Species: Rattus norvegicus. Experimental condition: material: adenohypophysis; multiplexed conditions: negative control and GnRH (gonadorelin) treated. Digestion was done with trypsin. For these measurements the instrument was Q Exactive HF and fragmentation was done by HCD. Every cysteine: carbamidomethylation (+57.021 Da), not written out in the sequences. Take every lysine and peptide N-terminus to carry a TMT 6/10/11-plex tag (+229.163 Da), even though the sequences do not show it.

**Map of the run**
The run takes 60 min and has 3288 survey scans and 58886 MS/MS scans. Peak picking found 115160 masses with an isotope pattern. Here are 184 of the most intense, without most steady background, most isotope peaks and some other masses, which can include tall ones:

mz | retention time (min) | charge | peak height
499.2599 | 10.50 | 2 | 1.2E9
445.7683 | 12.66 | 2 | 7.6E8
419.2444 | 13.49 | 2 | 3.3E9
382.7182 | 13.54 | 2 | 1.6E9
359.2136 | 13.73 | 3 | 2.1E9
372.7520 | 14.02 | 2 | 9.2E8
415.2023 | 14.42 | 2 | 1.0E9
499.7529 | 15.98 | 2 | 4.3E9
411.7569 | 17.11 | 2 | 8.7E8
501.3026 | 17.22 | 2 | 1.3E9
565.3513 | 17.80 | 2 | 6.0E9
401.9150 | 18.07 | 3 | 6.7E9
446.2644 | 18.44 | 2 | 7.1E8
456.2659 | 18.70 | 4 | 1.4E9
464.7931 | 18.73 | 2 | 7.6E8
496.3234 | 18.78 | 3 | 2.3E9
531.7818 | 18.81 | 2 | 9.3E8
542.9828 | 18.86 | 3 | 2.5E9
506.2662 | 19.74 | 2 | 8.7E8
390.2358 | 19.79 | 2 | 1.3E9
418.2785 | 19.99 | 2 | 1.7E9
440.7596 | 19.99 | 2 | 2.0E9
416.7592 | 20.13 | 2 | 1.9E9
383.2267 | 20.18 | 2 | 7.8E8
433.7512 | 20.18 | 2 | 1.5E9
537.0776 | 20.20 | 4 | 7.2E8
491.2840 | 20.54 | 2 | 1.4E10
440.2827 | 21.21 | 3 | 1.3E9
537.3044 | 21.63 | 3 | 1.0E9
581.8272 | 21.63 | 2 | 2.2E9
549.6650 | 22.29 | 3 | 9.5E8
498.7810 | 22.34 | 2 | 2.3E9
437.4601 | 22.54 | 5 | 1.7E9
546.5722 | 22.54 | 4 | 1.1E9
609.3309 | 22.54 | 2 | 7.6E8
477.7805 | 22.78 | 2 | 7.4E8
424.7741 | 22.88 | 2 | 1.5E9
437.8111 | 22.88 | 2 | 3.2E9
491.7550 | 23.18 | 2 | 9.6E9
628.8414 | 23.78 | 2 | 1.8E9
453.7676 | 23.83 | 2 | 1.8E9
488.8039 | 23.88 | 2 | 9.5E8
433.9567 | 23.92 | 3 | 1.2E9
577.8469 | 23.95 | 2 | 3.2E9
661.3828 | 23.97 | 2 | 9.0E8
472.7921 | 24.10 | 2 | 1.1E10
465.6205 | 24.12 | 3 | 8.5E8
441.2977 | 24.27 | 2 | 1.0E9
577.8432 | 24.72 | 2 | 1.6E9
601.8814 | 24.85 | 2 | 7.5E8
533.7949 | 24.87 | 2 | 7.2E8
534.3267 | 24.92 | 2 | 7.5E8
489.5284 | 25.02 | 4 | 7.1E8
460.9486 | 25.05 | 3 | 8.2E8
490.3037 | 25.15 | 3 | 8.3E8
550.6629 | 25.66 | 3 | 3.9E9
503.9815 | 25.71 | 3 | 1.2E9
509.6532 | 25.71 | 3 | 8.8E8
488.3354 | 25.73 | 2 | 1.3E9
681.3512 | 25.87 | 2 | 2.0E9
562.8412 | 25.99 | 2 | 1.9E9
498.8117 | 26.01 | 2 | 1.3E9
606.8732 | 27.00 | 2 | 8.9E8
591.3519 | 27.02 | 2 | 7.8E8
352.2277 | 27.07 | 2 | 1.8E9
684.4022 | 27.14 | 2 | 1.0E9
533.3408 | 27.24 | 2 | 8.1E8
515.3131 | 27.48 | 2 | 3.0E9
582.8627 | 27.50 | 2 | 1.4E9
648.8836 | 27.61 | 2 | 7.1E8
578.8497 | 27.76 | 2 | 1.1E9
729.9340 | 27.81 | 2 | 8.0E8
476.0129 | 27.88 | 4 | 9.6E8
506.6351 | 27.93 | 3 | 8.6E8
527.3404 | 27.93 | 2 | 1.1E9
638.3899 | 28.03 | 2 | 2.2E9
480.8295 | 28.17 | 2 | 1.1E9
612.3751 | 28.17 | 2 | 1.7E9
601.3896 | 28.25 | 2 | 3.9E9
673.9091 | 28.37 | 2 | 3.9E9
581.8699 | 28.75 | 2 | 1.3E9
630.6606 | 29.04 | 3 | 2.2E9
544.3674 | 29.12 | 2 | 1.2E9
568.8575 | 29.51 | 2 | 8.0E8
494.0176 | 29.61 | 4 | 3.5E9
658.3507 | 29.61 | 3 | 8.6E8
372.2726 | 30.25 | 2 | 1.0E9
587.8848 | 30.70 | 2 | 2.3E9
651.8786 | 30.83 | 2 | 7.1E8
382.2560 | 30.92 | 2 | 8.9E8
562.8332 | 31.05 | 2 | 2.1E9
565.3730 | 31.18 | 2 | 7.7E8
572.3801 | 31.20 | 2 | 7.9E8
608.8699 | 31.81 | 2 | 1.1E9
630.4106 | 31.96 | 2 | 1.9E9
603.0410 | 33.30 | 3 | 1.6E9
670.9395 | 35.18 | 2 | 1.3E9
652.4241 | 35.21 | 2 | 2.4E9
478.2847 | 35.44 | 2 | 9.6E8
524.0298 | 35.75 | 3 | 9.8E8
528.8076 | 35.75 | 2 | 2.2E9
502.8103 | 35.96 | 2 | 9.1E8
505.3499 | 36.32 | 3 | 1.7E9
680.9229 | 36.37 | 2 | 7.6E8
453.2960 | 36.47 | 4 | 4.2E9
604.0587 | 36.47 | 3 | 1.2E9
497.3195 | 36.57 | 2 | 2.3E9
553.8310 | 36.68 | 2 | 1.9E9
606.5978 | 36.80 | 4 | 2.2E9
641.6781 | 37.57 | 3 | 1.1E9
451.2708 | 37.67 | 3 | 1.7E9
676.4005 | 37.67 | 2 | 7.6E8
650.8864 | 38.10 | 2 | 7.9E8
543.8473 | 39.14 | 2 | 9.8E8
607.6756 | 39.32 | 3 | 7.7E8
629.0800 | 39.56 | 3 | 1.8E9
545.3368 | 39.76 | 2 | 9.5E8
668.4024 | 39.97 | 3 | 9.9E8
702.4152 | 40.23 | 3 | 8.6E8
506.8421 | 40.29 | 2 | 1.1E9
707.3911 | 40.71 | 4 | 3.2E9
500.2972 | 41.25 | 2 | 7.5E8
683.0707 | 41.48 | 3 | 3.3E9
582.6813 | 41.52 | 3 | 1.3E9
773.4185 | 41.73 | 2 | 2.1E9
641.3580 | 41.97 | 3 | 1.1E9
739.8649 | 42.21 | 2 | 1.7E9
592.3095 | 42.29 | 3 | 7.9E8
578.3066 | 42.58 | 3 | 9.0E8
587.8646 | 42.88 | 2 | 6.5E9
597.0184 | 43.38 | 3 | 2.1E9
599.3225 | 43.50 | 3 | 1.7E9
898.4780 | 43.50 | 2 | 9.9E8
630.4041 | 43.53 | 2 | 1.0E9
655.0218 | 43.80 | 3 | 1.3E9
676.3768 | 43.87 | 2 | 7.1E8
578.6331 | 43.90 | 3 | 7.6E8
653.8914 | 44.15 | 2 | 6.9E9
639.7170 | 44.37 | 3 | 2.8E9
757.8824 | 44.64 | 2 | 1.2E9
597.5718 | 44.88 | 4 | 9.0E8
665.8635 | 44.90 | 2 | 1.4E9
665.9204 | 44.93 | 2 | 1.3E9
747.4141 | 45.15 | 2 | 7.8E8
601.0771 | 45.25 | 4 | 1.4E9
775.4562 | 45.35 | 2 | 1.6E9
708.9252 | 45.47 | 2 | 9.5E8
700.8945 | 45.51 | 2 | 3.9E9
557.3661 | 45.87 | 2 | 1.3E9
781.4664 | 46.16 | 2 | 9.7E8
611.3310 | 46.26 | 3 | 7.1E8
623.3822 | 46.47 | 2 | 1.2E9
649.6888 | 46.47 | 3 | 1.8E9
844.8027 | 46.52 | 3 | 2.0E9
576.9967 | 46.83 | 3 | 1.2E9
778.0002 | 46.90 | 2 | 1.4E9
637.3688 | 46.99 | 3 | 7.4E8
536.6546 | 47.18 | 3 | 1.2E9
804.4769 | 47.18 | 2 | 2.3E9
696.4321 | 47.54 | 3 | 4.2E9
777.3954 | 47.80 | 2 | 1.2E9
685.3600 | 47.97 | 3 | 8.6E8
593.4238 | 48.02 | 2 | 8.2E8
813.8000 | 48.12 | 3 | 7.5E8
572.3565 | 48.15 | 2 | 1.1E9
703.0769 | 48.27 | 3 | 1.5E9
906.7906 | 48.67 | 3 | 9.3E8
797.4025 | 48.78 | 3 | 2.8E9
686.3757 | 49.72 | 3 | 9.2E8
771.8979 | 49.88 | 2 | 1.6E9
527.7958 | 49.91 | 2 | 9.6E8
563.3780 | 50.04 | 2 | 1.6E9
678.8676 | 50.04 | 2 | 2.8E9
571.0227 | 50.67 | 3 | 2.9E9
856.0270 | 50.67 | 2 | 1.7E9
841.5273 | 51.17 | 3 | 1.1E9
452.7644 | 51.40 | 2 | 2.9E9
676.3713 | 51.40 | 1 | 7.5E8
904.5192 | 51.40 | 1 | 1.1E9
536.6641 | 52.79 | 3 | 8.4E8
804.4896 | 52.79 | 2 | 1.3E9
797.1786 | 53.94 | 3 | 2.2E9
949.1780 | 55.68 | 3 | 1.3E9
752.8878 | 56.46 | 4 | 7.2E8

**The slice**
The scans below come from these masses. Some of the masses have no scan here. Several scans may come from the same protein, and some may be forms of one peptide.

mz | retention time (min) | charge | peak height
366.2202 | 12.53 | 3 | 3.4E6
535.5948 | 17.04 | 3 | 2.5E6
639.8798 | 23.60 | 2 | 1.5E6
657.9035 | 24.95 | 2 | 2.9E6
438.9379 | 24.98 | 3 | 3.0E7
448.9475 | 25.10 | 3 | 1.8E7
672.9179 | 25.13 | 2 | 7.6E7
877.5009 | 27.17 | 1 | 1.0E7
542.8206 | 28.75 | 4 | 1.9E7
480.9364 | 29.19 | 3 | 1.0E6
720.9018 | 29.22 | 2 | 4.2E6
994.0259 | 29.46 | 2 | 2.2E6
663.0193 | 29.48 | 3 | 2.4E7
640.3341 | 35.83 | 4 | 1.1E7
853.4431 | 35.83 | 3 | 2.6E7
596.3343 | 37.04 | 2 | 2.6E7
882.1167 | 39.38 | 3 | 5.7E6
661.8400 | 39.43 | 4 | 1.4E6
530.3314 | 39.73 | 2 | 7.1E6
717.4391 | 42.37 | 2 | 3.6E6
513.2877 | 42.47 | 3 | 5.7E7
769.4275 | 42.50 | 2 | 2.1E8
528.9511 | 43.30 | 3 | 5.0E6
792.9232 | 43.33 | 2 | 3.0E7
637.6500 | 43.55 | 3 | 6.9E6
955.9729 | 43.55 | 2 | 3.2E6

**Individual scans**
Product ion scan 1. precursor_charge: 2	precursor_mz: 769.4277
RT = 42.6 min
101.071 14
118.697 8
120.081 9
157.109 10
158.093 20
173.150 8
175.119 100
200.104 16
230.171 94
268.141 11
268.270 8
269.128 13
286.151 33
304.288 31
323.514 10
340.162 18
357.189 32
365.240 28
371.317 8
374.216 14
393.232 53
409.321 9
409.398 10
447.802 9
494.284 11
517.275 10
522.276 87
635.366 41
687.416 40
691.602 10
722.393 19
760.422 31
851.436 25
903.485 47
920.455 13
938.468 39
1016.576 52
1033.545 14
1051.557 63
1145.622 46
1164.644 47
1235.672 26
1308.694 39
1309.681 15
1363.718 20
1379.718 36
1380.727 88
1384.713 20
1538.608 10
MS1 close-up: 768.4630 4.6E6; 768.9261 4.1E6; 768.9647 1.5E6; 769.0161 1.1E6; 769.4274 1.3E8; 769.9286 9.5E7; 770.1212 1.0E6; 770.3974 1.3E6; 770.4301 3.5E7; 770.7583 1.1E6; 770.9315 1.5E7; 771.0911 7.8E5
Peptide: YEISESLLAQR
Confidence: very strong
Source protein: Synaptotagmin-like protein 4 (Sytl4, Q8VHQ7)
Peak labels: {"175.119": "y_1+", "230.171": "cleaved tag", "522.276": "b_2+", "1051.557": "b_7+", "393.232": "b_1+", "1016.576": "y_9+", "903.485": "y_8+", "1164.644": "b_8+", "1145.622": "y_10+", "635.366": "b_3+", "687.416": "y_6+", "938.468": "b_6+", "286.151": "y_2-NH3+", "357.189": "y_3-NH3+", "760.422": "precursor-H2O++", "365.240": "a_1+", "1235.672": "b_9+", "851.436": "b_5+", "158.093": "y_1-NH3+", "722.393": "b_4+", "200.104": "internal AQ", "1033.545": "b_7-H2O+", "374.216": "y_3+", "101.071": "immonium Q", "920.455": "b_6-H2O+", "494.284": "a_2+", "157.109": "y_1-H2O+"}

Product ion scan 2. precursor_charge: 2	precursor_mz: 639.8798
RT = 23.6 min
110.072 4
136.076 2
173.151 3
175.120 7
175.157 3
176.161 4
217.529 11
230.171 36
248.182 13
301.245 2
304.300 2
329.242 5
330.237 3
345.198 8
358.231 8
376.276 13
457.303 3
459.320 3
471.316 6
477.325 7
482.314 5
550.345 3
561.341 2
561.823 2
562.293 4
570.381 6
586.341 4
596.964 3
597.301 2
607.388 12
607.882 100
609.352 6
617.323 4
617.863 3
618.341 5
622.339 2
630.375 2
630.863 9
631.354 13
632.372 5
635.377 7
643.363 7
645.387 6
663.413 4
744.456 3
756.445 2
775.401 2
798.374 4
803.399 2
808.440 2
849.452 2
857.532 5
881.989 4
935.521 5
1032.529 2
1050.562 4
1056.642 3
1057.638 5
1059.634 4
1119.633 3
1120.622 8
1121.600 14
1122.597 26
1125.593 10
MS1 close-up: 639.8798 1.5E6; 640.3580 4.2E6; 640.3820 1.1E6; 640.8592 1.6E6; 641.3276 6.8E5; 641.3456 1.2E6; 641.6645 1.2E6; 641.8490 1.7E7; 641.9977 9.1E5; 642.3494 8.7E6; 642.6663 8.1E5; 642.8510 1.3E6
Peptide: QLVGEM[Oxidation]K
Confidence: moderate
Source protein: Transmembrane protein 234 (Tmem234, M0R8F2), if the peptide is right
Peak labels: {"607.882": "precursor-CH4SO++", "230.171": "cleaved tag", "376.276": "y_1+", "631.354": "precursor-NH3++", "630.863": "precursor-H2O++", "358.231": "b_1+", "471.316": "b_2+", "570.381": "b_3+", "857.532": "y_6-CH4SO+", "330.237": "a_1+", "808.440": "y_5+", "756.445": "b_5+"}

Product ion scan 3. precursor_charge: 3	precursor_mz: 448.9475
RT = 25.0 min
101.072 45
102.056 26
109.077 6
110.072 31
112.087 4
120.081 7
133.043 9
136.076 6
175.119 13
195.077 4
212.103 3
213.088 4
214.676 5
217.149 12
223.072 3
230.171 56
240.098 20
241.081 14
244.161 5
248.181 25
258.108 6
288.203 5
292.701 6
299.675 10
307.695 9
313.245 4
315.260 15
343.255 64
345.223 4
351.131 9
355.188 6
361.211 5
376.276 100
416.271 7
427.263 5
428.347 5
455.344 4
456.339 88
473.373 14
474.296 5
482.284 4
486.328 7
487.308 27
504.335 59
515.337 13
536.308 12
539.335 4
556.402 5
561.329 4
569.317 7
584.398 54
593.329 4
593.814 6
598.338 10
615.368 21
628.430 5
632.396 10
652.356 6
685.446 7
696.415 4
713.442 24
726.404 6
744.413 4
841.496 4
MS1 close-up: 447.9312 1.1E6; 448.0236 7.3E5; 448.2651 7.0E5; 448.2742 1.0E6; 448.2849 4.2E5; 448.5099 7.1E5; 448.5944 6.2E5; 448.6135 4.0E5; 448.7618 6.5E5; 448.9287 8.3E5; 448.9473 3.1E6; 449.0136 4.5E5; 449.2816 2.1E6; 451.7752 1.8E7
Peptide: IIQEQQK
Confidence: very strong
Source protein: Synaptotagmin-like protein 4 (Sytl4, Q8VHQ7)
Peak labels: {"376.276": "y_1+", "456.339": "b_2+", "343.255": "b_1+", "504.335": "y_2+", "230.171": "cleaved tag", "584.398": "b_3+", "101.072": "immonium Q", "487.308": "y_2-NH3+", "102.056": "immonium E", "713.442": "b_4+", "615.368": "y_3-NH3+", "240.098": "internal QE-H2O", "315.260": "a_1+", "632.396": "y_3+", "486.328": "y_2-H2O+", "685.446": "a_4+", "258.108": "internal QE", "428.347": "a_2+", "556.402": "a_3+", "244.161": "y_2-NH3++", "696.415": "b_4-NH3+", "841.496": "b_5+", "744.413": "y_4-NH3+"}

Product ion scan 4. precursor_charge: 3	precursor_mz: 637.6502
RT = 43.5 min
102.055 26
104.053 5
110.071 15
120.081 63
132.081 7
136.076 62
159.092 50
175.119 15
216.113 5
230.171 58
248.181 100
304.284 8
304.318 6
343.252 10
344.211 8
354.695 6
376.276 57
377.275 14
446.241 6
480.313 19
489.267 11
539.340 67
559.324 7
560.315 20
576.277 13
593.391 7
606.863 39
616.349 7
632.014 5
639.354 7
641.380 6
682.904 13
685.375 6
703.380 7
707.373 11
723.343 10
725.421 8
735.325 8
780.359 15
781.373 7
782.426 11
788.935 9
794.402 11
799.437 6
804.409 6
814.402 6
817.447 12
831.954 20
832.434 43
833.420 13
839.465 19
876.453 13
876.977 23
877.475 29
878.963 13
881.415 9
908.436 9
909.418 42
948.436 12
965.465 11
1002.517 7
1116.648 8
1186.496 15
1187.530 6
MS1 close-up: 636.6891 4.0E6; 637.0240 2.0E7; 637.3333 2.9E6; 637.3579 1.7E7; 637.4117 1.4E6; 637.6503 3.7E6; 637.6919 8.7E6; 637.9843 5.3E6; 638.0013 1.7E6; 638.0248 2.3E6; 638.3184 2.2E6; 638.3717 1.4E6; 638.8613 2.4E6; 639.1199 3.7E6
Peptide: DGSSFGEYGGWYK
Confidence: very strong
Source protein: Kinesin light chain 1 (Klc1, P37285)
Peak labels: {"539.340": "y_2+", "120.081": "immonium F", "136.076": "immonium Y", "230.171": "cleaved tag", "376.276": "y_1+", "159.092": "immonium W", "909.418": "b_7+", "102.055": "immonium E", "839.465": "y_5+", "780.359": "b_6+", "576.277": "b_4+", "782.426": "y_4+", "723.343": "b_5+", "881.415": "a_7+", "725.421": "y_3+", "1002.517": "y_6+", "354.695": "y_3-NH3++"}

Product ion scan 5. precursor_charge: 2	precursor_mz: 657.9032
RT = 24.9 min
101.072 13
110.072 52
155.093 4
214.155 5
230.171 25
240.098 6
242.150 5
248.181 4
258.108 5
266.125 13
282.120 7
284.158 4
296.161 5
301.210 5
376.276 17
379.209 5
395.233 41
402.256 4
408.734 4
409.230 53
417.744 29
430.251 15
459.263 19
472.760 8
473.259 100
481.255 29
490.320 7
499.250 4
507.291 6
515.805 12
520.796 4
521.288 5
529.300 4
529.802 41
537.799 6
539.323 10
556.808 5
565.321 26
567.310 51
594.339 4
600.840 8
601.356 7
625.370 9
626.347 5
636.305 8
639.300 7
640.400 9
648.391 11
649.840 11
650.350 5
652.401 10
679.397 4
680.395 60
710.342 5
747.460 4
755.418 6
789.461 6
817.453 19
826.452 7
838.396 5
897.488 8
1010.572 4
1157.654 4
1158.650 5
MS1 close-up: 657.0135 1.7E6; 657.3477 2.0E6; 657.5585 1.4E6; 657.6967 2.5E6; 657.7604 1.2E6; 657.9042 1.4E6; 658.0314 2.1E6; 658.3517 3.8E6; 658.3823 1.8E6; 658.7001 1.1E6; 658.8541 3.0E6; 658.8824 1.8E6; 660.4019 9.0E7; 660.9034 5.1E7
Peptide: CSHLLVK
Confidence: weak
Source protein: Peptidyl-prolyl cis-trans isomerase (Pin1, B0BNL2), if the peptide is right
Peak labels: {"110.072": "immonium H", "230.171": "cleaved tag", "376.276": "y_1+"}

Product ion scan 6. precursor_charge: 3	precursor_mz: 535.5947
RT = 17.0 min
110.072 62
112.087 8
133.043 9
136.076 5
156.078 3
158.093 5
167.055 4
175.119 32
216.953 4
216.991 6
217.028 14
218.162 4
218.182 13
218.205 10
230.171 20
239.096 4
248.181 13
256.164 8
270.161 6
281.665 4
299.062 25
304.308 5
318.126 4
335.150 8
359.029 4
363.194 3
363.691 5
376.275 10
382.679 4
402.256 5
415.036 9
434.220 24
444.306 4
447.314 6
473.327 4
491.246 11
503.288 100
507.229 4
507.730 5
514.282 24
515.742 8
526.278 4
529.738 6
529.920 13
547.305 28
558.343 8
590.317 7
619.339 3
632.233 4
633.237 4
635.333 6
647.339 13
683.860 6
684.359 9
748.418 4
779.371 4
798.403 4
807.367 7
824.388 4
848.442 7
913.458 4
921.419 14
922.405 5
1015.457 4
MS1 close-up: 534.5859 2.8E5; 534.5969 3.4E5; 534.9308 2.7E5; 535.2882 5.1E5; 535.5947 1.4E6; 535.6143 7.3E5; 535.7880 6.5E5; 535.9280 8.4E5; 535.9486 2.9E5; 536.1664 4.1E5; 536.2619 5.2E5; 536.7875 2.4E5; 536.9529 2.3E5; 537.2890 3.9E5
Peptide: TCVGCNHLVCR
Confidence: very strong
Source protein: Synaptotagmin-like protein 4 (Sytl4, Q8VHQ7)
Peak labels: {"110.072": "immonium H", "175.119": "y_1+", "547.305": "y_4+", "434.220": "y_3+", "230.171": "cleaved tag", "921.419": "b_6+", "647.339": "b_4+", "529.920": "precursor-NH3+++", "491.246": "b_2+", "684.359": "y_5+", "133.043": "immonium C(cam)", "335.150": "y_2+", "112.087": "immonium R-NH3", "807.367": "b_5+", "590.317": "b_3+", "529.738": "b_7++", "158.093": "y_1-NH3+", "318.126": "y_2-NH3+", "1015.457": "y_8+", "798.403": "y_6+", "779.371": "a_5+"}

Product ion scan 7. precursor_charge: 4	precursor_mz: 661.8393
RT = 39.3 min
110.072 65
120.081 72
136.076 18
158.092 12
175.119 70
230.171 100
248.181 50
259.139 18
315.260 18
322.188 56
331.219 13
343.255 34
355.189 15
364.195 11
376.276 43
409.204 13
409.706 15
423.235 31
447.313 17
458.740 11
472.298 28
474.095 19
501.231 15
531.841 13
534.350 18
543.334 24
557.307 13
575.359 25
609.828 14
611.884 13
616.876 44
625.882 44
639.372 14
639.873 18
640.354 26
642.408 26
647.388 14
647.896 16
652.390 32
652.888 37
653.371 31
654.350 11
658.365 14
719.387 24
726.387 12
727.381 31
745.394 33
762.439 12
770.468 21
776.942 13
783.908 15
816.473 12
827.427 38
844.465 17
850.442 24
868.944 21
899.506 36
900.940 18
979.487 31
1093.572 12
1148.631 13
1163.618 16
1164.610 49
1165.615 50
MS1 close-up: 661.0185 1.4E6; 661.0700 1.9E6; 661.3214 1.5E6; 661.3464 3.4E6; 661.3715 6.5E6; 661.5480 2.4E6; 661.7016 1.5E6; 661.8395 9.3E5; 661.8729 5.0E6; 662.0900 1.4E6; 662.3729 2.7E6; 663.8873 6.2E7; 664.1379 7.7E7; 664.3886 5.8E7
Peptide: TPETSVM[Oxidation]SEDPISNLCRPPLR
Confidence: strong
Source protein: Torsin-1A-interacting protein 1 (Tor1aip1, Q5PQX1)
Peak labels: {"230.171": "cleaved tag", "175.119": "y_1+", "827.427": "y_14++", "745.394": "b_5+", "727.381": "b_5-H2O+", "640.354": "b_4-H2O+", "719.387": "y_12++", "868.944": "y_15-CH4SO++", "900.940": "y_15++", "844.465": "b_6+", "783.908": "y_13++", "658.365": "b_4+", "557.307": "b_3+", "331.219": "b_1+", "158.092": "y_1-NH3+", "816.473": "a_6+"}
Further peaks fit a co-eluting peptide: IEAVQEFTR/2 at m/z 661.37, with y_3+ 423.235, b_2+ 472.298, b_3+ 543.334, b_4+ 642.408, b_5+ 770.468, y_7+ 850.442, b_6+ 899.506, y_8+ 979.487

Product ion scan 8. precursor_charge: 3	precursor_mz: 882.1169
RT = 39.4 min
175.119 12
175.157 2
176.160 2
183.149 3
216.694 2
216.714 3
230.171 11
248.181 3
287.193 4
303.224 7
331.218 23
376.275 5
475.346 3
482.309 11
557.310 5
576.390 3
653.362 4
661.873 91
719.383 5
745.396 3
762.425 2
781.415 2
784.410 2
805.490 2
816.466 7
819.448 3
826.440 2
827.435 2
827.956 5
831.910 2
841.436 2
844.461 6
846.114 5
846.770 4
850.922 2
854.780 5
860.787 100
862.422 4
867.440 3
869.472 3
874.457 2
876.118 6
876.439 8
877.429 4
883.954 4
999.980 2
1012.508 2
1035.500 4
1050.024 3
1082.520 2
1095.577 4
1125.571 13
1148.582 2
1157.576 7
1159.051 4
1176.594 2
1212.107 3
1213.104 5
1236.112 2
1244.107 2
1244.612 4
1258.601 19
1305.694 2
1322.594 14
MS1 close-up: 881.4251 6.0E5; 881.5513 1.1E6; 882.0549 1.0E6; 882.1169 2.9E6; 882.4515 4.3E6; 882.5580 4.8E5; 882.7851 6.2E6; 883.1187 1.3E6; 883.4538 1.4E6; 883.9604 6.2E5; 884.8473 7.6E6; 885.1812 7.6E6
The same neutral mass as scan 7, in a different charge state and at about the same time. Shared peaks include scan 7's b_1+, b_3+, b_5+, b_6+, y_1+, y_12++ and y_14++.
Peptide: TPETSVM[Oxidation]SEDPISNLCRPPLR
Confidence: strong
Source protein: Torsin-1A-interacting protein 1 (Tor1aip1, Q5PQX1)
Peak labels: {"860.787": "precursor-CH4SO+++", "661.873": "y_11++", "331.218": "b_1+", "1258.601": "b_10-CH4SO+", "1322.594": "b_10+", "1125.571": "y_20-CH4SO++", "175.119": "y_1+", "482.309": "y_4+", "230.171": "cleaved tag", "876.439": "precursor-NH3+++", "303.224": "a_1+", "1157.576": "y_20++", "816.466": "a_6+", "876.118": "precursor-H2O+++", "844.461": "b_6+", "719.383": "y_12++", "557.310": "b_3+", "1035.500": "y_18-H2O++", "653.362": "y_11-NH3++", "1095.577": "y_9-NH3+", "745.396": "b_5+", "1305.694": "y_11-NH3+", "827.435": "y_14++", "781.415": "y_6-NH3+", "826.440": "b_6-H2O+"}

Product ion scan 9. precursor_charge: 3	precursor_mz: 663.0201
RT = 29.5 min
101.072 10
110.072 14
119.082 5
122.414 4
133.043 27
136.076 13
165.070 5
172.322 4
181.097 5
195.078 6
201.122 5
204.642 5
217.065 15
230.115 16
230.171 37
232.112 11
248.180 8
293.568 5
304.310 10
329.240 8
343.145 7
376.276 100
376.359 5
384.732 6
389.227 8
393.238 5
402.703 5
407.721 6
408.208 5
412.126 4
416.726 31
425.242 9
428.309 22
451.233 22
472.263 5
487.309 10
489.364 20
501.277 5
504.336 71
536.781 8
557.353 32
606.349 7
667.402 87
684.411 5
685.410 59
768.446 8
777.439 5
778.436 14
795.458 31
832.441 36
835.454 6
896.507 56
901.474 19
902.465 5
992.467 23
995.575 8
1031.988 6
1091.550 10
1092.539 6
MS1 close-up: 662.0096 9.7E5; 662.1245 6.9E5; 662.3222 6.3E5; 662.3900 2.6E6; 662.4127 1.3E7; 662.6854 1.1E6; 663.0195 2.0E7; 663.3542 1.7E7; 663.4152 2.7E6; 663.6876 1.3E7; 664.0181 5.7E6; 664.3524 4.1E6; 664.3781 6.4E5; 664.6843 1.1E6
Peptide: VVEQM[Oxidation]CVTQYQK
Confidence: very strong
Source protein: Major prion protein (Prnp, P13852)
Peak labels: {"376.276": "y_1+", "667.402": "y_3+", "504.336": "y_2+", "685.410": "b_4+", "896.507": "y_5+", "230.171": "cleaved tag", "832.441": "b_5+", "557.353": "b_3+", "795.458": "y_4+", "133.043": "immonium C(cam)", "992.467": "b_6+", "428.309": "b_2+", "230.115": "internal TQ", "778.436": "y_4-NH3+", "136.076": "immonium Y", "101.072": "immonium Q", "487.309": "y_2-NH3+", "1091.550": "b_7+", "768.446": "b_5-CH4SO+", "995.575": "y_6+", "329.240": "b_1+", "201.122": "internal VT"}

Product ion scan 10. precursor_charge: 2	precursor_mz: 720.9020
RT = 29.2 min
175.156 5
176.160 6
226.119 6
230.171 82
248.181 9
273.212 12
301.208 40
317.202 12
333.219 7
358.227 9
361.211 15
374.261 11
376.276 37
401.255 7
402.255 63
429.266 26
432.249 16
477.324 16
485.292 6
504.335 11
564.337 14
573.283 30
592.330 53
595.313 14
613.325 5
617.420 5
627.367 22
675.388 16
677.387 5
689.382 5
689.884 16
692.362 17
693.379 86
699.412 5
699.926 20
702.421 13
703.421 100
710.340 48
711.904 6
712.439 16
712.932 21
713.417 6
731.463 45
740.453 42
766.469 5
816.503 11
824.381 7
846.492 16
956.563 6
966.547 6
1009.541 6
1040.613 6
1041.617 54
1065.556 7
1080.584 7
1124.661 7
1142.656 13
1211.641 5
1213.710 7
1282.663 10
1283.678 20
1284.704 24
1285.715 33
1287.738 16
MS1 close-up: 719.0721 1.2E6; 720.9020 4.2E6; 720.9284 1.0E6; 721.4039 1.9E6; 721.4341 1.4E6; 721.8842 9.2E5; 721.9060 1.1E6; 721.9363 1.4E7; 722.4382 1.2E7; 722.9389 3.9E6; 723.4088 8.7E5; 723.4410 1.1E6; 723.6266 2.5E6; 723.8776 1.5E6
Peptide: MAYN[Deamidated]NIQK
Confidence: very strong
Source protein: Torsin-1A-interacting protein 1 (Tor1aip1, Q5PQX1)
Peak labels: {"230.171": "cleaved tag", "710.340": "b_4+", "731.463": "y_4+", "376.276": "y_1+", "432.249": "b_2+", "846.492": "y_5+", "361.211": "b_1+", "595.313": "b_3+", "504.335": "y_2+", "1080.584": "y_7+", "824.381": "b_5+", "333.219": "a_1+", "617.420": "y_3+"}

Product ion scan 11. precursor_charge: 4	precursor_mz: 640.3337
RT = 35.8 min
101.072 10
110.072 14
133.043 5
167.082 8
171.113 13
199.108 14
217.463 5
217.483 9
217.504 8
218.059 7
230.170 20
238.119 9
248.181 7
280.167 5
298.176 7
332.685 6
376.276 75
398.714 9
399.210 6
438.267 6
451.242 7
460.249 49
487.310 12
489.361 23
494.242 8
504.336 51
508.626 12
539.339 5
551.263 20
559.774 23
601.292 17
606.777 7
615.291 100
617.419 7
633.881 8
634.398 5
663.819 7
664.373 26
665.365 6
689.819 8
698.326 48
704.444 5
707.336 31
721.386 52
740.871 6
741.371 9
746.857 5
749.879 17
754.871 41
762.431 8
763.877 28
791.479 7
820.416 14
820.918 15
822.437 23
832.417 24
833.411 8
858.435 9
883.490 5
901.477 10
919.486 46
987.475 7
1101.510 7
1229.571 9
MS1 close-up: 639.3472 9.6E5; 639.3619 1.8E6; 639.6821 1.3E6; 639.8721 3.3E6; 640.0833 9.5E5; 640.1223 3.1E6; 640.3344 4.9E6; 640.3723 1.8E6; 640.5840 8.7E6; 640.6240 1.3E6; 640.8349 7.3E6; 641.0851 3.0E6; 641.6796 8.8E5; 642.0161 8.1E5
Peptide: GDFTAHENQPSLLPTGCQK
Confidence: very strong
Source protein: Torsin-1A-interacting protein 1 (Tor1aip1, Q5PQX1)
Peak labels: {"615.291": "b_9++", "376.276": "y_1+", "504.336": "y_2+", "460.249": "y_6++", "698.326": "b_11-H2O++", "919.486": "y_6+", "754.871": "b_12-H2O++", "707.336": "b_11++", "763.877": "b_12++", "664.373": "y_3+", "822.437": "y_5+", "551.263": "b_8++", "230.170": "cleaved tag", "820.918": "b_13++ isotope", "820.416": "b_13++", "110.072": "immonium H", "199.108": "internal PT", "171.113": "internal PT-CO", "487.310": "y_2-NH3+", "101.072": "immonium Q", "901.477": "y_6-H2O+", "858.435": "b_6+", "1229.571": "b_9+", "494.242": "b_7++", "663.819": "b_10++", "451.242": "y_6-H2O++", "606.777": "b_9-NH3++", "987.475": "b_7+", "298.176": "internal PSL", "1101.510": "b_8+", "218.059": "internal GC", "332.685": "y_3++", "133.043": "immonium C(cam)", "280.167": "internal PSL-H2O"}

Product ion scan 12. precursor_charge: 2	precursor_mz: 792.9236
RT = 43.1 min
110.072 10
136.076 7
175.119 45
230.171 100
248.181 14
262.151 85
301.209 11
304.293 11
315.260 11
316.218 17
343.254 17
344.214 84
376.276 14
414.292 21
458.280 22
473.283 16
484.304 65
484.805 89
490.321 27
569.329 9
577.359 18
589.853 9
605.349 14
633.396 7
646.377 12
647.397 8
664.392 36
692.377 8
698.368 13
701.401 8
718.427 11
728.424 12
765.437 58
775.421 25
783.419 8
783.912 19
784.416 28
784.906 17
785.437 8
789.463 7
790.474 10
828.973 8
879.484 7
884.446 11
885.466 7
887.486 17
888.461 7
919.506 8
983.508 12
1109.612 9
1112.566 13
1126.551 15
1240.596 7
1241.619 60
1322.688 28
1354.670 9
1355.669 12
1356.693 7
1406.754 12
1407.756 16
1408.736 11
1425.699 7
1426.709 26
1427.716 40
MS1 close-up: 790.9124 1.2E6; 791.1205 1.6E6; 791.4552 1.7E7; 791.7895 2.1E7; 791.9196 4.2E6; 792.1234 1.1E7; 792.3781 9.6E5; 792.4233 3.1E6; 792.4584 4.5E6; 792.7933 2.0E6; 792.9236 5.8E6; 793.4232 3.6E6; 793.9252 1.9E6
Peptide: NPQEWVEQAVR
Confidence: very strong
Source protein: Torsin-1A-interacting protein 1 (Tor1aip1, Q5PQX1)
Peak labels: {"230.171": "cleaved tag", "344.214": "b_1+", "1241.619": "y_10+", "175.119": "y_1+", "784.416": "precursor-NH3++", "783.912": "precursor-H2O++", "887.486": "y_7+", "316.218": "a_1+", "473.283": "y_4+", "1126.551": "y_9-H2O+", "698.368": "b_4+", "1112.566": "b_7+", "983.508": "b_6+", "884.446": "b_5+", "569.329": "b_3+", "701.401": "y_6+", "1240.596": "b_8+"}

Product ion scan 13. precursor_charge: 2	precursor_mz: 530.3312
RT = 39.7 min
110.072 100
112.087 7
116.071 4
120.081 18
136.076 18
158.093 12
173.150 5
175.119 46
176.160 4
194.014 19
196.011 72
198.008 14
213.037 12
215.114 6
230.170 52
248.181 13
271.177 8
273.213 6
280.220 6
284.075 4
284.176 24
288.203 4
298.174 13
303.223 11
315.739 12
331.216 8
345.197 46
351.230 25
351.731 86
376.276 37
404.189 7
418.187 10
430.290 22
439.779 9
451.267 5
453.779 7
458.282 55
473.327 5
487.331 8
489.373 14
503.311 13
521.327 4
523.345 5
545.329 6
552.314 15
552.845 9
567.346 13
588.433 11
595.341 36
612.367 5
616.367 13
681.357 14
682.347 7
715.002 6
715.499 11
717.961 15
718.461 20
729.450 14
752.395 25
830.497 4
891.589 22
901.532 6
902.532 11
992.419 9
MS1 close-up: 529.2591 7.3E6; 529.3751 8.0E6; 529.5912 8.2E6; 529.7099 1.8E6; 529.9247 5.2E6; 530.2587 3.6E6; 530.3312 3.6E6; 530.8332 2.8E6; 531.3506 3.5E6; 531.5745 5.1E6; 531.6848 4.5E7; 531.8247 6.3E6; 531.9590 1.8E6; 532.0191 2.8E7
Peptide: TVWIVGR
Confidence: strong
Source protein: NADPH:adrenodoxin oxidoreductase, mitochondrial (Fdxr, P56522)
Peak labels: {"230.170": "cleaved tag", "175.119": "y_1+", "430.290": "b_2+", "729.450": "b_4+", "616.367": "b_3+", "158.093": "y_1-NH3+", "303.223": "a_1+", "331.216": "b_1+", "112.087": "immonium R-NH3", "215.114": "y_2-NH3+", "521.327": "precursor-H2O++"}

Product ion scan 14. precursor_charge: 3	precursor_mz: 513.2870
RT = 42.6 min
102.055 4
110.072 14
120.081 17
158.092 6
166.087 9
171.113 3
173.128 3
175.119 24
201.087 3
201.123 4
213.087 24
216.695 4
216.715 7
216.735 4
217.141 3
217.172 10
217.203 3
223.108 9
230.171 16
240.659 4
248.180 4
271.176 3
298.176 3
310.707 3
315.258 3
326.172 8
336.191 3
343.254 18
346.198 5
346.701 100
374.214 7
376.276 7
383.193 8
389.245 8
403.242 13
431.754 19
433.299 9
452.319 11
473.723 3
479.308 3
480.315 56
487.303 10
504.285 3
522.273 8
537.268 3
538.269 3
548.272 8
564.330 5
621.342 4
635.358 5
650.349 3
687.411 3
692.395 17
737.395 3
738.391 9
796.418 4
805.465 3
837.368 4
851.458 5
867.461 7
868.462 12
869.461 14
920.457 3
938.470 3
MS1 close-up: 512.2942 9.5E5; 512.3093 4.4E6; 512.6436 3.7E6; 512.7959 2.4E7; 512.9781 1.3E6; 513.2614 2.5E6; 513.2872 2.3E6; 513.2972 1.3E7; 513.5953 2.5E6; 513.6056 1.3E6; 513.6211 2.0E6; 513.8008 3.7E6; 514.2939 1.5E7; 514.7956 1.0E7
The same neutral mass as scan 1, in a different charge state and at about the same time. The peaks in common include scan 1's b_2+, b_3+, b_6+, y_1+, y_3+ and y_6+.
Peptide: YEISESLLAQR
Confidence: strong
Source protein: Synaptotagmin-like protein 4 (Sytl4, Q8VHQ7)
Peak labels: {"175.119": "y_1+", "230.171": "cleaved tag", "487.303": "y_4+", "522.273": "b_2+", "374.214": "y_3+", "158.092": "y_1-NH3+", "635.358": "b_3+", "102.055": "immonium E", "938.470": "b_6+", "687.411": "y_6+", "920.457": "b_6-H2O+"}

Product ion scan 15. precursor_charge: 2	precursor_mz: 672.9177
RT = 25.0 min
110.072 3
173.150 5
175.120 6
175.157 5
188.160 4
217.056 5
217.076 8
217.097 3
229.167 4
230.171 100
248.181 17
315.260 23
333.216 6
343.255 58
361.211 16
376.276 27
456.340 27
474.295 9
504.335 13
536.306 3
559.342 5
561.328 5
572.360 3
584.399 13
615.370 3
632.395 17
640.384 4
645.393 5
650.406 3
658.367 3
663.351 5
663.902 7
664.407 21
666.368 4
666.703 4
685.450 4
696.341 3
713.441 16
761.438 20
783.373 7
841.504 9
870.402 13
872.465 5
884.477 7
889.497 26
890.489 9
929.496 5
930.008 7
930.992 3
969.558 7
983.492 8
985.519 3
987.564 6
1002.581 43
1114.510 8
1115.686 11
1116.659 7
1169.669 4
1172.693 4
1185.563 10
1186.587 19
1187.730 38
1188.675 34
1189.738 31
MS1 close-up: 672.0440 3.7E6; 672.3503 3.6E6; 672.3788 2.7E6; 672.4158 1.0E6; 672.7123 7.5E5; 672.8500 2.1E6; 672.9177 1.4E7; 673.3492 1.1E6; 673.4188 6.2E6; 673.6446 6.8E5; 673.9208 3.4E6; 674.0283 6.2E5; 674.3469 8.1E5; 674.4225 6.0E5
The same neutral mass as scan 3, in a different charge state and at about the same time. Shared peaks include scan 3's b_1+, b_2+, b_3+, b_4+, b_5+, y_1+, y_2+ and y_3+.
Peptide: IIQEQQK
Confidence: very strong
Source protein: Synaptotagmin-like protein 4 (Sytl4, Q8VHQ7)
Peak labels: {"230.171": "cleaved tag", "343.255": "b_1+", "1002.581": "y_6+", "456.340": "b_2+", "376.276": "y_1+", "889.497": "y_5+", "315.260": "a_1+", "664.407": "precursor-NH3++", "761.438": "y_4+", "632.395": "y_3+", "713.441": "b_4+", "504.335": "y_2+", "584.399": "b_3+", "841.504": "b_5+", "969.558": "b_6+", "872.465": "y_5-NH3+", "685.450": "a_4+", "615.370": "y_3-NH3+"}
Further peaks fit a co-eluting peptide: MLSSCCK/2 at m/z 672.35, with b_2+ 474.295, y_2+ 536.306, b_3+ 561.328, y_3+ 696.341, y_4+ 783.373, y_5+ 870.402, y_6+ 983.492

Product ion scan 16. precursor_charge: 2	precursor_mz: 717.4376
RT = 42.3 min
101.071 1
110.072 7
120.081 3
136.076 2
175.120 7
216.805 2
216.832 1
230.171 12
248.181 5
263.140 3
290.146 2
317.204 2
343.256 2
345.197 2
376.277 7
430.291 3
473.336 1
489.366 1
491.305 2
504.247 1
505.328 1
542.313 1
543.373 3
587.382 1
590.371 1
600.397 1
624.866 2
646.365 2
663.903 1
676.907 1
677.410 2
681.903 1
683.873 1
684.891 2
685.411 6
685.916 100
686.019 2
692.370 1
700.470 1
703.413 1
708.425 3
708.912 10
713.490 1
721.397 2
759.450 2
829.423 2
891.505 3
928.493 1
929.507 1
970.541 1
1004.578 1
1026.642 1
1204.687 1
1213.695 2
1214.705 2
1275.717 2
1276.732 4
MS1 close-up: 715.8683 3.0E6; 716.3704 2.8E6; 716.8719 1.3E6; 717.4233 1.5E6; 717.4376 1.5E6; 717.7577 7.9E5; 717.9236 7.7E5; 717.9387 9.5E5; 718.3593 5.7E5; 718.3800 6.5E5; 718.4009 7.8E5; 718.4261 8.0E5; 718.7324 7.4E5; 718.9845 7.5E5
Peptide: SLLGLSEEK
Confidence: very strong
Source protein: Capping protein inhibiting regulator of actin dynamics (Cracd, A0ABK0LCY4)
Peak labels: {"230.171": "cleaved tag", "376.277": "y_1+", "891.505": "y_6+", "543.373": "b_3+", "708.425": "precursor-H2O++", "430.291": "b_2+", "721.397": "y_4+", "317.204": "b_1+", "600.397": "b_4+", "1004.578": "y_7+", "505.328": "y_2+", "713.490": "b_5+"}

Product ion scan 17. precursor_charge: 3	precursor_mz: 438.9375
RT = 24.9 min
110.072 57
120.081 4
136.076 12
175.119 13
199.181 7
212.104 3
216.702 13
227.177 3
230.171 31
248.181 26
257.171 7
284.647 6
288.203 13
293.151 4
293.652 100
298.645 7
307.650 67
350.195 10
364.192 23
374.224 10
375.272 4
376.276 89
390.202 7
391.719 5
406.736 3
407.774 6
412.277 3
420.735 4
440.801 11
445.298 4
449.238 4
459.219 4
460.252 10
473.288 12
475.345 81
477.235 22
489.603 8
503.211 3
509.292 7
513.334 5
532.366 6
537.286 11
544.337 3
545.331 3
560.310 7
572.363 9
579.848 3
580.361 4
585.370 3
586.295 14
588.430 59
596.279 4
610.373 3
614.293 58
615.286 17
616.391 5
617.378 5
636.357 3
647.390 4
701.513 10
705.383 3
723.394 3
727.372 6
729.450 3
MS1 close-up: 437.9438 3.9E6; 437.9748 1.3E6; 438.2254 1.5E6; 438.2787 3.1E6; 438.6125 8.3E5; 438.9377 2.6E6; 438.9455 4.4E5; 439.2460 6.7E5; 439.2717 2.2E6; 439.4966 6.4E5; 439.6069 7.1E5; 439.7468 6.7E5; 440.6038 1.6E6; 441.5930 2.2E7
Peptide: CSHLLVK
Confidence: very strong
Source protein: Peptidyl-prolyl cis-trans isomerase (Pin1, B0BNL2)
Peak labels: {"376.276": "y_1+", "475.345": "y_2+", "307.650": "b_3++", "588.430": "y_3+", "614.293": "b_3+", "110.072": "immonium H", "230.171": "cleaved tag", "364.192": "b_4++", "477.235": "b_2+", "586.295": "a_3+", "701.513": "y_4+", "199.181": "internal LL-CO", "390.202": "b_1+", "298.645": "b_3-H2O++", "727.372": "b_4+", "449.238": "a_2+", "459.219": "b_2-H2O+", "596.279": "b_3-H2O+", "420.735": "b_5++", "227.177": "internal LL"}

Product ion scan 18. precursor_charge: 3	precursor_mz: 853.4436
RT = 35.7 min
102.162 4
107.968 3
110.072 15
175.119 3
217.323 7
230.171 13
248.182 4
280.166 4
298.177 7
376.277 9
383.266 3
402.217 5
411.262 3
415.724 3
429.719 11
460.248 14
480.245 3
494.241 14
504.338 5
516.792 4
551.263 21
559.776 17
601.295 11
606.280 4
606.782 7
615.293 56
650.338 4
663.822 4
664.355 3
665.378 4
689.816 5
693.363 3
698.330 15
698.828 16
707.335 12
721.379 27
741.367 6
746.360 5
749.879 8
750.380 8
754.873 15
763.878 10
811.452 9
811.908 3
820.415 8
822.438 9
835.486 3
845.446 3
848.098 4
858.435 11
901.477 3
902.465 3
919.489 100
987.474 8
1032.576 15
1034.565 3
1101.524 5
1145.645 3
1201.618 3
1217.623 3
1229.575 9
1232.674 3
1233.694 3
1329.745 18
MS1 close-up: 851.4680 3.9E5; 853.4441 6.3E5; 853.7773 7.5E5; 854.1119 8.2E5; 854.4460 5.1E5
Same neutral mass as scan 11, in a different charge state and at about the same time. Recurring here: scan 11's b_11++, b_12++, b_13++, y_1+, y_2+, y_5+, y_6+ and y_6++.
Peptide: GDFTAHENQPSLLPTGCQK
Confidence: very strong
Source protein: Torsin-1A-interacting protein 1 (Tor1aip1, Q5PQX1)
Peak labels: {"919.489": "y_6+", "615.293": "b_9++", "721.379": "b_5+", "551.263": "b_8++", "1329.745": "y_10+", "698.828": "b_11-NH3++", "1032.576": "y_7+", "698.330": "b_11-H2O++", "754.873": "b_12-H2O++", "110.072": "immonium H", "460.248": "y_6++", "494.241": "b_7++", "230.171": "cleaved tag", "707.335": "b_11++", "429.719": "b_6++", "858.435": "b_6+", "763.878": "b_12++", "376.277": "y_1+", "822.438": "y_5+", "1229.575": "b_9+", "820.415": "b_13++", "987.474": "b_7+", "606.782": "b_9-NH3++", "298.177": "internal PSL", "1101.524": "b_8+", "504.338": "y_2+", "402.217": "b_2+", "650.338": "b_4+", "663.822": "b_10++", "280.166": "internal PSL-H2O", "665.378": "y_10++", "606.280": "b_9-H2O++", "516.792": "y_7++", "1232.674": "y_9+", "411.262": "internal PSLL", "1145.645": "y_8+", "901.477": "y_6-H2O+", "902.465": "y_6-NH3+", "811.908": "b_13-NH3++"}

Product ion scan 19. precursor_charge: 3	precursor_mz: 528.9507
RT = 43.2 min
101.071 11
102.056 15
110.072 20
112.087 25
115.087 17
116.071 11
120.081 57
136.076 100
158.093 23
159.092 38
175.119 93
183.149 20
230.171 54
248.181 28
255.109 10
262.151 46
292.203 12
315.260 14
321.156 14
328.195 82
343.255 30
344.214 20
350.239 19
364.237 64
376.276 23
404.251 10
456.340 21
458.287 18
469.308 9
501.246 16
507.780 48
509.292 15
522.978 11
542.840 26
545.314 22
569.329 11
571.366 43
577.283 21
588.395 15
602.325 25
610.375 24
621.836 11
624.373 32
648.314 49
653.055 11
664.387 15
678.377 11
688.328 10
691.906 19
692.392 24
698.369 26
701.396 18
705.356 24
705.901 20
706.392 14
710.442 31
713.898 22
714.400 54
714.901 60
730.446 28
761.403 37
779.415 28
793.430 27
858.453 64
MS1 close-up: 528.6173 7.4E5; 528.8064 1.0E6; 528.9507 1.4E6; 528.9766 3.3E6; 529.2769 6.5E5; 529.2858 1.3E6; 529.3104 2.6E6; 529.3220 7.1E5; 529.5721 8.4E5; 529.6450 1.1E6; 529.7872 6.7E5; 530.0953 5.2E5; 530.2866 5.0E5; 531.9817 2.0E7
Same neutral mass as scan 12, in a different charge state and at about the same time. Shared peaks include that scan's b_1+, b_3+, b_4+, y_1+ and y_6+.
Peptide: NPQEWVEQAVR
Confidence: very strong
Source protein: Torsin-1A-interacting protein 1 (Tor1aip1, Q5PQX1)
Peak labels: {"175.119": "y_1+", "328.195": "y_3-NH3+", "230.171": "cleaved tag", "159.092": "immonium W", "698.369": "b_4+", "602.325": "y_5+", "112.087": "immonium R-NH3", "158.093": "y_1-NH3+", "344.214": "b_1+", "701.396": "y_6+", "102.056": "immonium E", "569.329": "b_3+", "101.071": "immonium Q"}

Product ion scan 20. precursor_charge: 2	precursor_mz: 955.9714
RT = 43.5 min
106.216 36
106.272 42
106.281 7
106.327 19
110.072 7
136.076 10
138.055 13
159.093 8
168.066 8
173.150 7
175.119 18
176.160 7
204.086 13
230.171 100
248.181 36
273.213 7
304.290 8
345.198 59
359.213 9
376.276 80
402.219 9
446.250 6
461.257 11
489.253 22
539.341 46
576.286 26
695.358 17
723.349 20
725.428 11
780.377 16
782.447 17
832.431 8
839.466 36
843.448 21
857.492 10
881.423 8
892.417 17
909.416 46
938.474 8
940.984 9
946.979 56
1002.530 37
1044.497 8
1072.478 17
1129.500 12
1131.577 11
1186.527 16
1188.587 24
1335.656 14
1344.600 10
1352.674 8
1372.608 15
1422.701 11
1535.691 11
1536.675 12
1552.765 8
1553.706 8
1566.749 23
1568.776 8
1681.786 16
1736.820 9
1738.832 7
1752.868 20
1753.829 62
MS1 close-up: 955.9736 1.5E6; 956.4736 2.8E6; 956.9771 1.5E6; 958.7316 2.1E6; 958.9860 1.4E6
Same neutral mass as scan 4, in a different charge state and at about the same time. Shared peaks include scan 4's b_5+, b_6+, b_7+, y_1+, y_2+, y_3+, y_5+ and y_6+.
Peptide: DGSSFGEYGGWYK
Confidence: very strong
Source protein: Kinesin light chain 1 (Klc1, P37285)
Peak labels: {"230.171": "cleaved tag", "376.276": "y_1+", "345.198": "b_1+", "946.979": "precursor-H2O++", "909.416": "b_7+", "539.341": "y_2+", "1002.530": "y_6+", "839.466": "y_5+", "576.286": "b_4+", "1188.587": "y_8+", "1566.749": "y_12+", "489.253": "b_3+", "723.349": "b_5+", "782.447": "y_4+", "695.358": "a_5+", "1072.478": "b_8+", "1186.527": "b_10+", "780.377": "b_6+", "1372.608": "b_11+", "1335.656": "y_9+", "1129.500": "b_9+", "725.428": "y_3+", "1131.577": "y_7+", "1535.691": "b_12+", "1422.701": "y_10+", "461.257": "a_3+", "136.076": "immonium Y", "402.219": "b_2+", "881.423": "a_7+", "159.093": "immonium W"}

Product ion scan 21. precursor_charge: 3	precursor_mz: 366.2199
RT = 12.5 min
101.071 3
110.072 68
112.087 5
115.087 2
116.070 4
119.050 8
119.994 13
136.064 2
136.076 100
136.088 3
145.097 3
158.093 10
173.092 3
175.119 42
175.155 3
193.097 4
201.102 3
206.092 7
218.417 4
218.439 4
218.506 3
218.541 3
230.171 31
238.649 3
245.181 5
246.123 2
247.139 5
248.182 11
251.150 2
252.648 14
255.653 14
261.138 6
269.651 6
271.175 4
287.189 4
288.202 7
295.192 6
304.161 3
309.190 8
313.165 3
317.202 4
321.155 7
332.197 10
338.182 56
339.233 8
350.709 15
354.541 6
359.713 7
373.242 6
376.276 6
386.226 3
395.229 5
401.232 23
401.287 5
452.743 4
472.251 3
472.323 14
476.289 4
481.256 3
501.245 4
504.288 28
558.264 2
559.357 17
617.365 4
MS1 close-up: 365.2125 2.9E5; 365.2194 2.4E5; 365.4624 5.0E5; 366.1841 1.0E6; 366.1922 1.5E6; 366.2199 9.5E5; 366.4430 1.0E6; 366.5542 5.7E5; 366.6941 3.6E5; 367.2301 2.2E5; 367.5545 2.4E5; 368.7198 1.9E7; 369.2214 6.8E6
Peptide: GNHSALLR
Confidence: very strong
Source protein: ABI gene family member 3 (Abi3, F7FKP3)
Peak labels: {"110.072": "immonium H", "175.119": "y_1+", "230.171": "cleaved tag", "401.232": "b_2+", "559.357": "y_5+", "472.323": "y_4+", "158.093": "y_1-NH3+", "288.202": "y_2+", "269.651": "b_3++", "261.138": "b_3-NH3++", "373.242": "a_2+", "112.087": "immonium R-NH3", "401.287": "y_3+", "271.175": "y_2-NH3+", "287.189": "b_1+", "313.165": "b_4++", "304.161": "b_4-H2O++"}

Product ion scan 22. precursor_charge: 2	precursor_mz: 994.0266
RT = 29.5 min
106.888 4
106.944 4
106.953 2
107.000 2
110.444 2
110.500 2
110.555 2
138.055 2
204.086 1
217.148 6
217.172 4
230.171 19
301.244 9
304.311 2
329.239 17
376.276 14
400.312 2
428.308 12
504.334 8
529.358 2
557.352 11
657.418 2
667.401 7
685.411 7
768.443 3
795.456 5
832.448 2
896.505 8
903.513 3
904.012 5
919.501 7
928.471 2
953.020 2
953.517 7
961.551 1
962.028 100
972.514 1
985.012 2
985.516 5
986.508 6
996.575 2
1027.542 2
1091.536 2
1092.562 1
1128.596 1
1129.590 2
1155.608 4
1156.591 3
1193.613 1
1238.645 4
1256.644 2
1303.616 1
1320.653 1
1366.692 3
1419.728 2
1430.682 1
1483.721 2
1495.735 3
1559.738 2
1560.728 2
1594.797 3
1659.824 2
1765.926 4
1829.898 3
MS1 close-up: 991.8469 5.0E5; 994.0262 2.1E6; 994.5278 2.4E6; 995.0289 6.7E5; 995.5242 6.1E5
The same neutral mass as scan 9, in a different charge state and at about the same time. Shared peaks include scan 9's b_4+, b_5+, b_7+, y_1+, y_2+, y_3+, y_4+ and y_5+.
Peptide: VVEQM[Oxidation]CVTQYQK
Confidence: very strong
Source protein: Major prion protein (Prnp, P13852)
Peak labels: {"962.028": "precursor-CH4SO++", "230.171": "cleaved tag", "329.239": "b_1+", "376.276": "y_1+", "428.308": "b_2+", "557.352": "b_3+", "301.244": "a_1+", "896.505": "y_5+", "504.334": "y_2+", "667.401": "y_3+", "685.411": "b_4+", "985.516": "precursor-NH3++", "795.456": "y_4+", "1155.608": "y_7+", "1238.645": "y_8-CH4SO+", "1495.735": "y_10-CH4SO+", "768.443": "b_5-CH4SO+", "657.418": "a_4+", "1027.542": "b_7-CH4SO+", "1559.738": "y_10+", "832.448": "b_5+", "1091.536": "b_7+", "1483.721": "b_10+", "985.012": "precursor-H2O++", "529.358": "a_3+", "400.312": "a_2+", "1129.590": "b_8-CH4SO+ isotope", "1128.596": "b_8-CH4SO+", "1430.682": "y_9+", "1320.653": "b_9+", "1303.616": "b_9-NH3+"}

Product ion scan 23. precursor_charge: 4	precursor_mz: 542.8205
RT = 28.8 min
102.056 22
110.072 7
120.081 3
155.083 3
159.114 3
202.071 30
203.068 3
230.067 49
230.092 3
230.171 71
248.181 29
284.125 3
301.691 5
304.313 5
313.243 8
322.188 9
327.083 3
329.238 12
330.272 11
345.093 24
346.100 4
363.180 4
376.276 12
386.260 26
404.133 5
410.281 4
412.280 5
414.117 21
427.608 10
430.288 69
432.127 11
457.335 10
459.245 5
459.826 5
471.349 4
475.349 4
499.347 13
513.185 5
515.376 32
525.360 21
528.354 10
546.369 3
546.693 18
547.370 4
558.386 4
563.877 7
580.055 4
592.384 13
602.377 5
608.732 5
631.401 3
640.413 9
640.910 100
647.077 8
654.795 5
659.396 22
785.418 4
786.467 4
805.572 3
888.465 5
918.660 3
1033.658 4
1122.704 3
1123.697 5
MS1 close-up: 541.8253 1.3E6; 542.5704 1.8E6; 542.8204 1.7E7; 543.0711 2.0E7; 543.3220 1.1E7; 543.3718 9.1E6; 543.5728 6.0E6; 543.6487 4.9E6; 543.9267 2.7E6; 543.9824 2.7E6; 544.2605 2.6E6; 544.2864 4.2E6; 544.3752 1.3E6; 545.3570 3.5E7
Peptide: unidentified

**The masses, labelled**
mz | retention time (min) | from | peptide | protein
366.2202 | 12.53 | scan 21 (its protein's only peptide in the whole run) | GNHSALLR | Abi3 (rests on one peptide)
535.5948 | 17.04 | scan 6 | TCVGCNHLVCR | Sytl4
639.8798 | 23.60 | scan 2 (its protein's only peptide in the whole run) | QLVGEM[Oxidation]K (uncertain) | Tmem234, if the peptide is right (rests on one peptide)
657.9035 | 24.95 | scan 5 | CSHLLVK (only a guess) | Pin1, if the peptide is right
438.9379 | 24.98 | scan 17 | CSHLLVK | Pin1
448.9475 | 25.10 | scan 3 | IIQEQQK | Sytl4
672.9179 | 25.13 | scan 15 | IIQEQQK | Sytl4
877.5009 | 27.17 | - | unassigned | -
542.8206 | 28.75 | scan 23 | unassigned | -
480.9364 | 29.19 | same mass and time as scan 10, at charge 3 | MAYN[Deamidated]NIQK | Tor1aip1
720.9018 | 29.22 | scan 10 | MAYN[Deamidated]NIQK | Tor1aip1
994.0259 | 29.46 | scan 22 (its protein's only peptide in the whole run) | VVEQM[Oxidation]CVTQYQK | Prnp (rests on one peptide)
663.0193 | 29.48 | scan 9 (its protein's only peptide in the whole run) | VVEQM[Oxidation]CVTQYQK | Prnp (rests on one peptide)
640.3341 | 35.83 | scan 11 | GDFTAHENQPSLLPTGCQK | Tor1aip1
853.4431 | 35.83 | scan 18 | GDFTAHENQPSLLPTGCQK | Tor1aip1
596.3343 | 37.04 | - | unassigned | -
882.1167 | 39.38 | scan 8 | TPETSVM[Oxidation]SEDPISNLCRPPLR | Tor1aip1
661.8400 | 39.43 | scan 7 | TPETSVM[Oxidation]SEDPISNLCRPPLR | Tor1aip1
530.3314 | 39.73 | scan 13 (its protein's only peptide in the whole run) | TVWIVGR | Fdxr (rests on one peptide)
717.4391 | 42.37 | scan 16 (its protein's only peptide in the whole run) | SLLGLSEEK | Cracd (rests on one peptide)
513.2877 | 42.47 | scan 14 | YEISESLLAQR | Sytl4
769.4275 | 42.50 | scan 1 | YEISESLLAQR | Sytl4
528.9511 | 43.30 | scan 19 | NPQEWVEQAVR | Tor1aip1
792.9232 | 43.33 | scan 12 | NPQEWVEQAVR | Tor1aip1
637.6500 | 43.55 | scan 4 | DGSSFGEYGGWYK | Klc1
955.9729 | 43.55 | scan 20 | DGSSFGEYGGWYK | Klc1

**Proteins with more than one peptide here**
- Scans 1, 3, 6, 14 and 15: 3 peptides of Synaptotagmin-like protein 4 (Sytl4, Q8VHQ7). These scans cover residues 79-89, 171-177 and 431-441 of its 672 residues.
- Scans 7, 8, 10, 11, 12, 18 and 19: 4 peptides of Torsin-1A-interacting protein 1 (Tor1aip1, Q5PQX1). These scans cover residues 182-202, 268-297 and 302-309 of its 583 residues.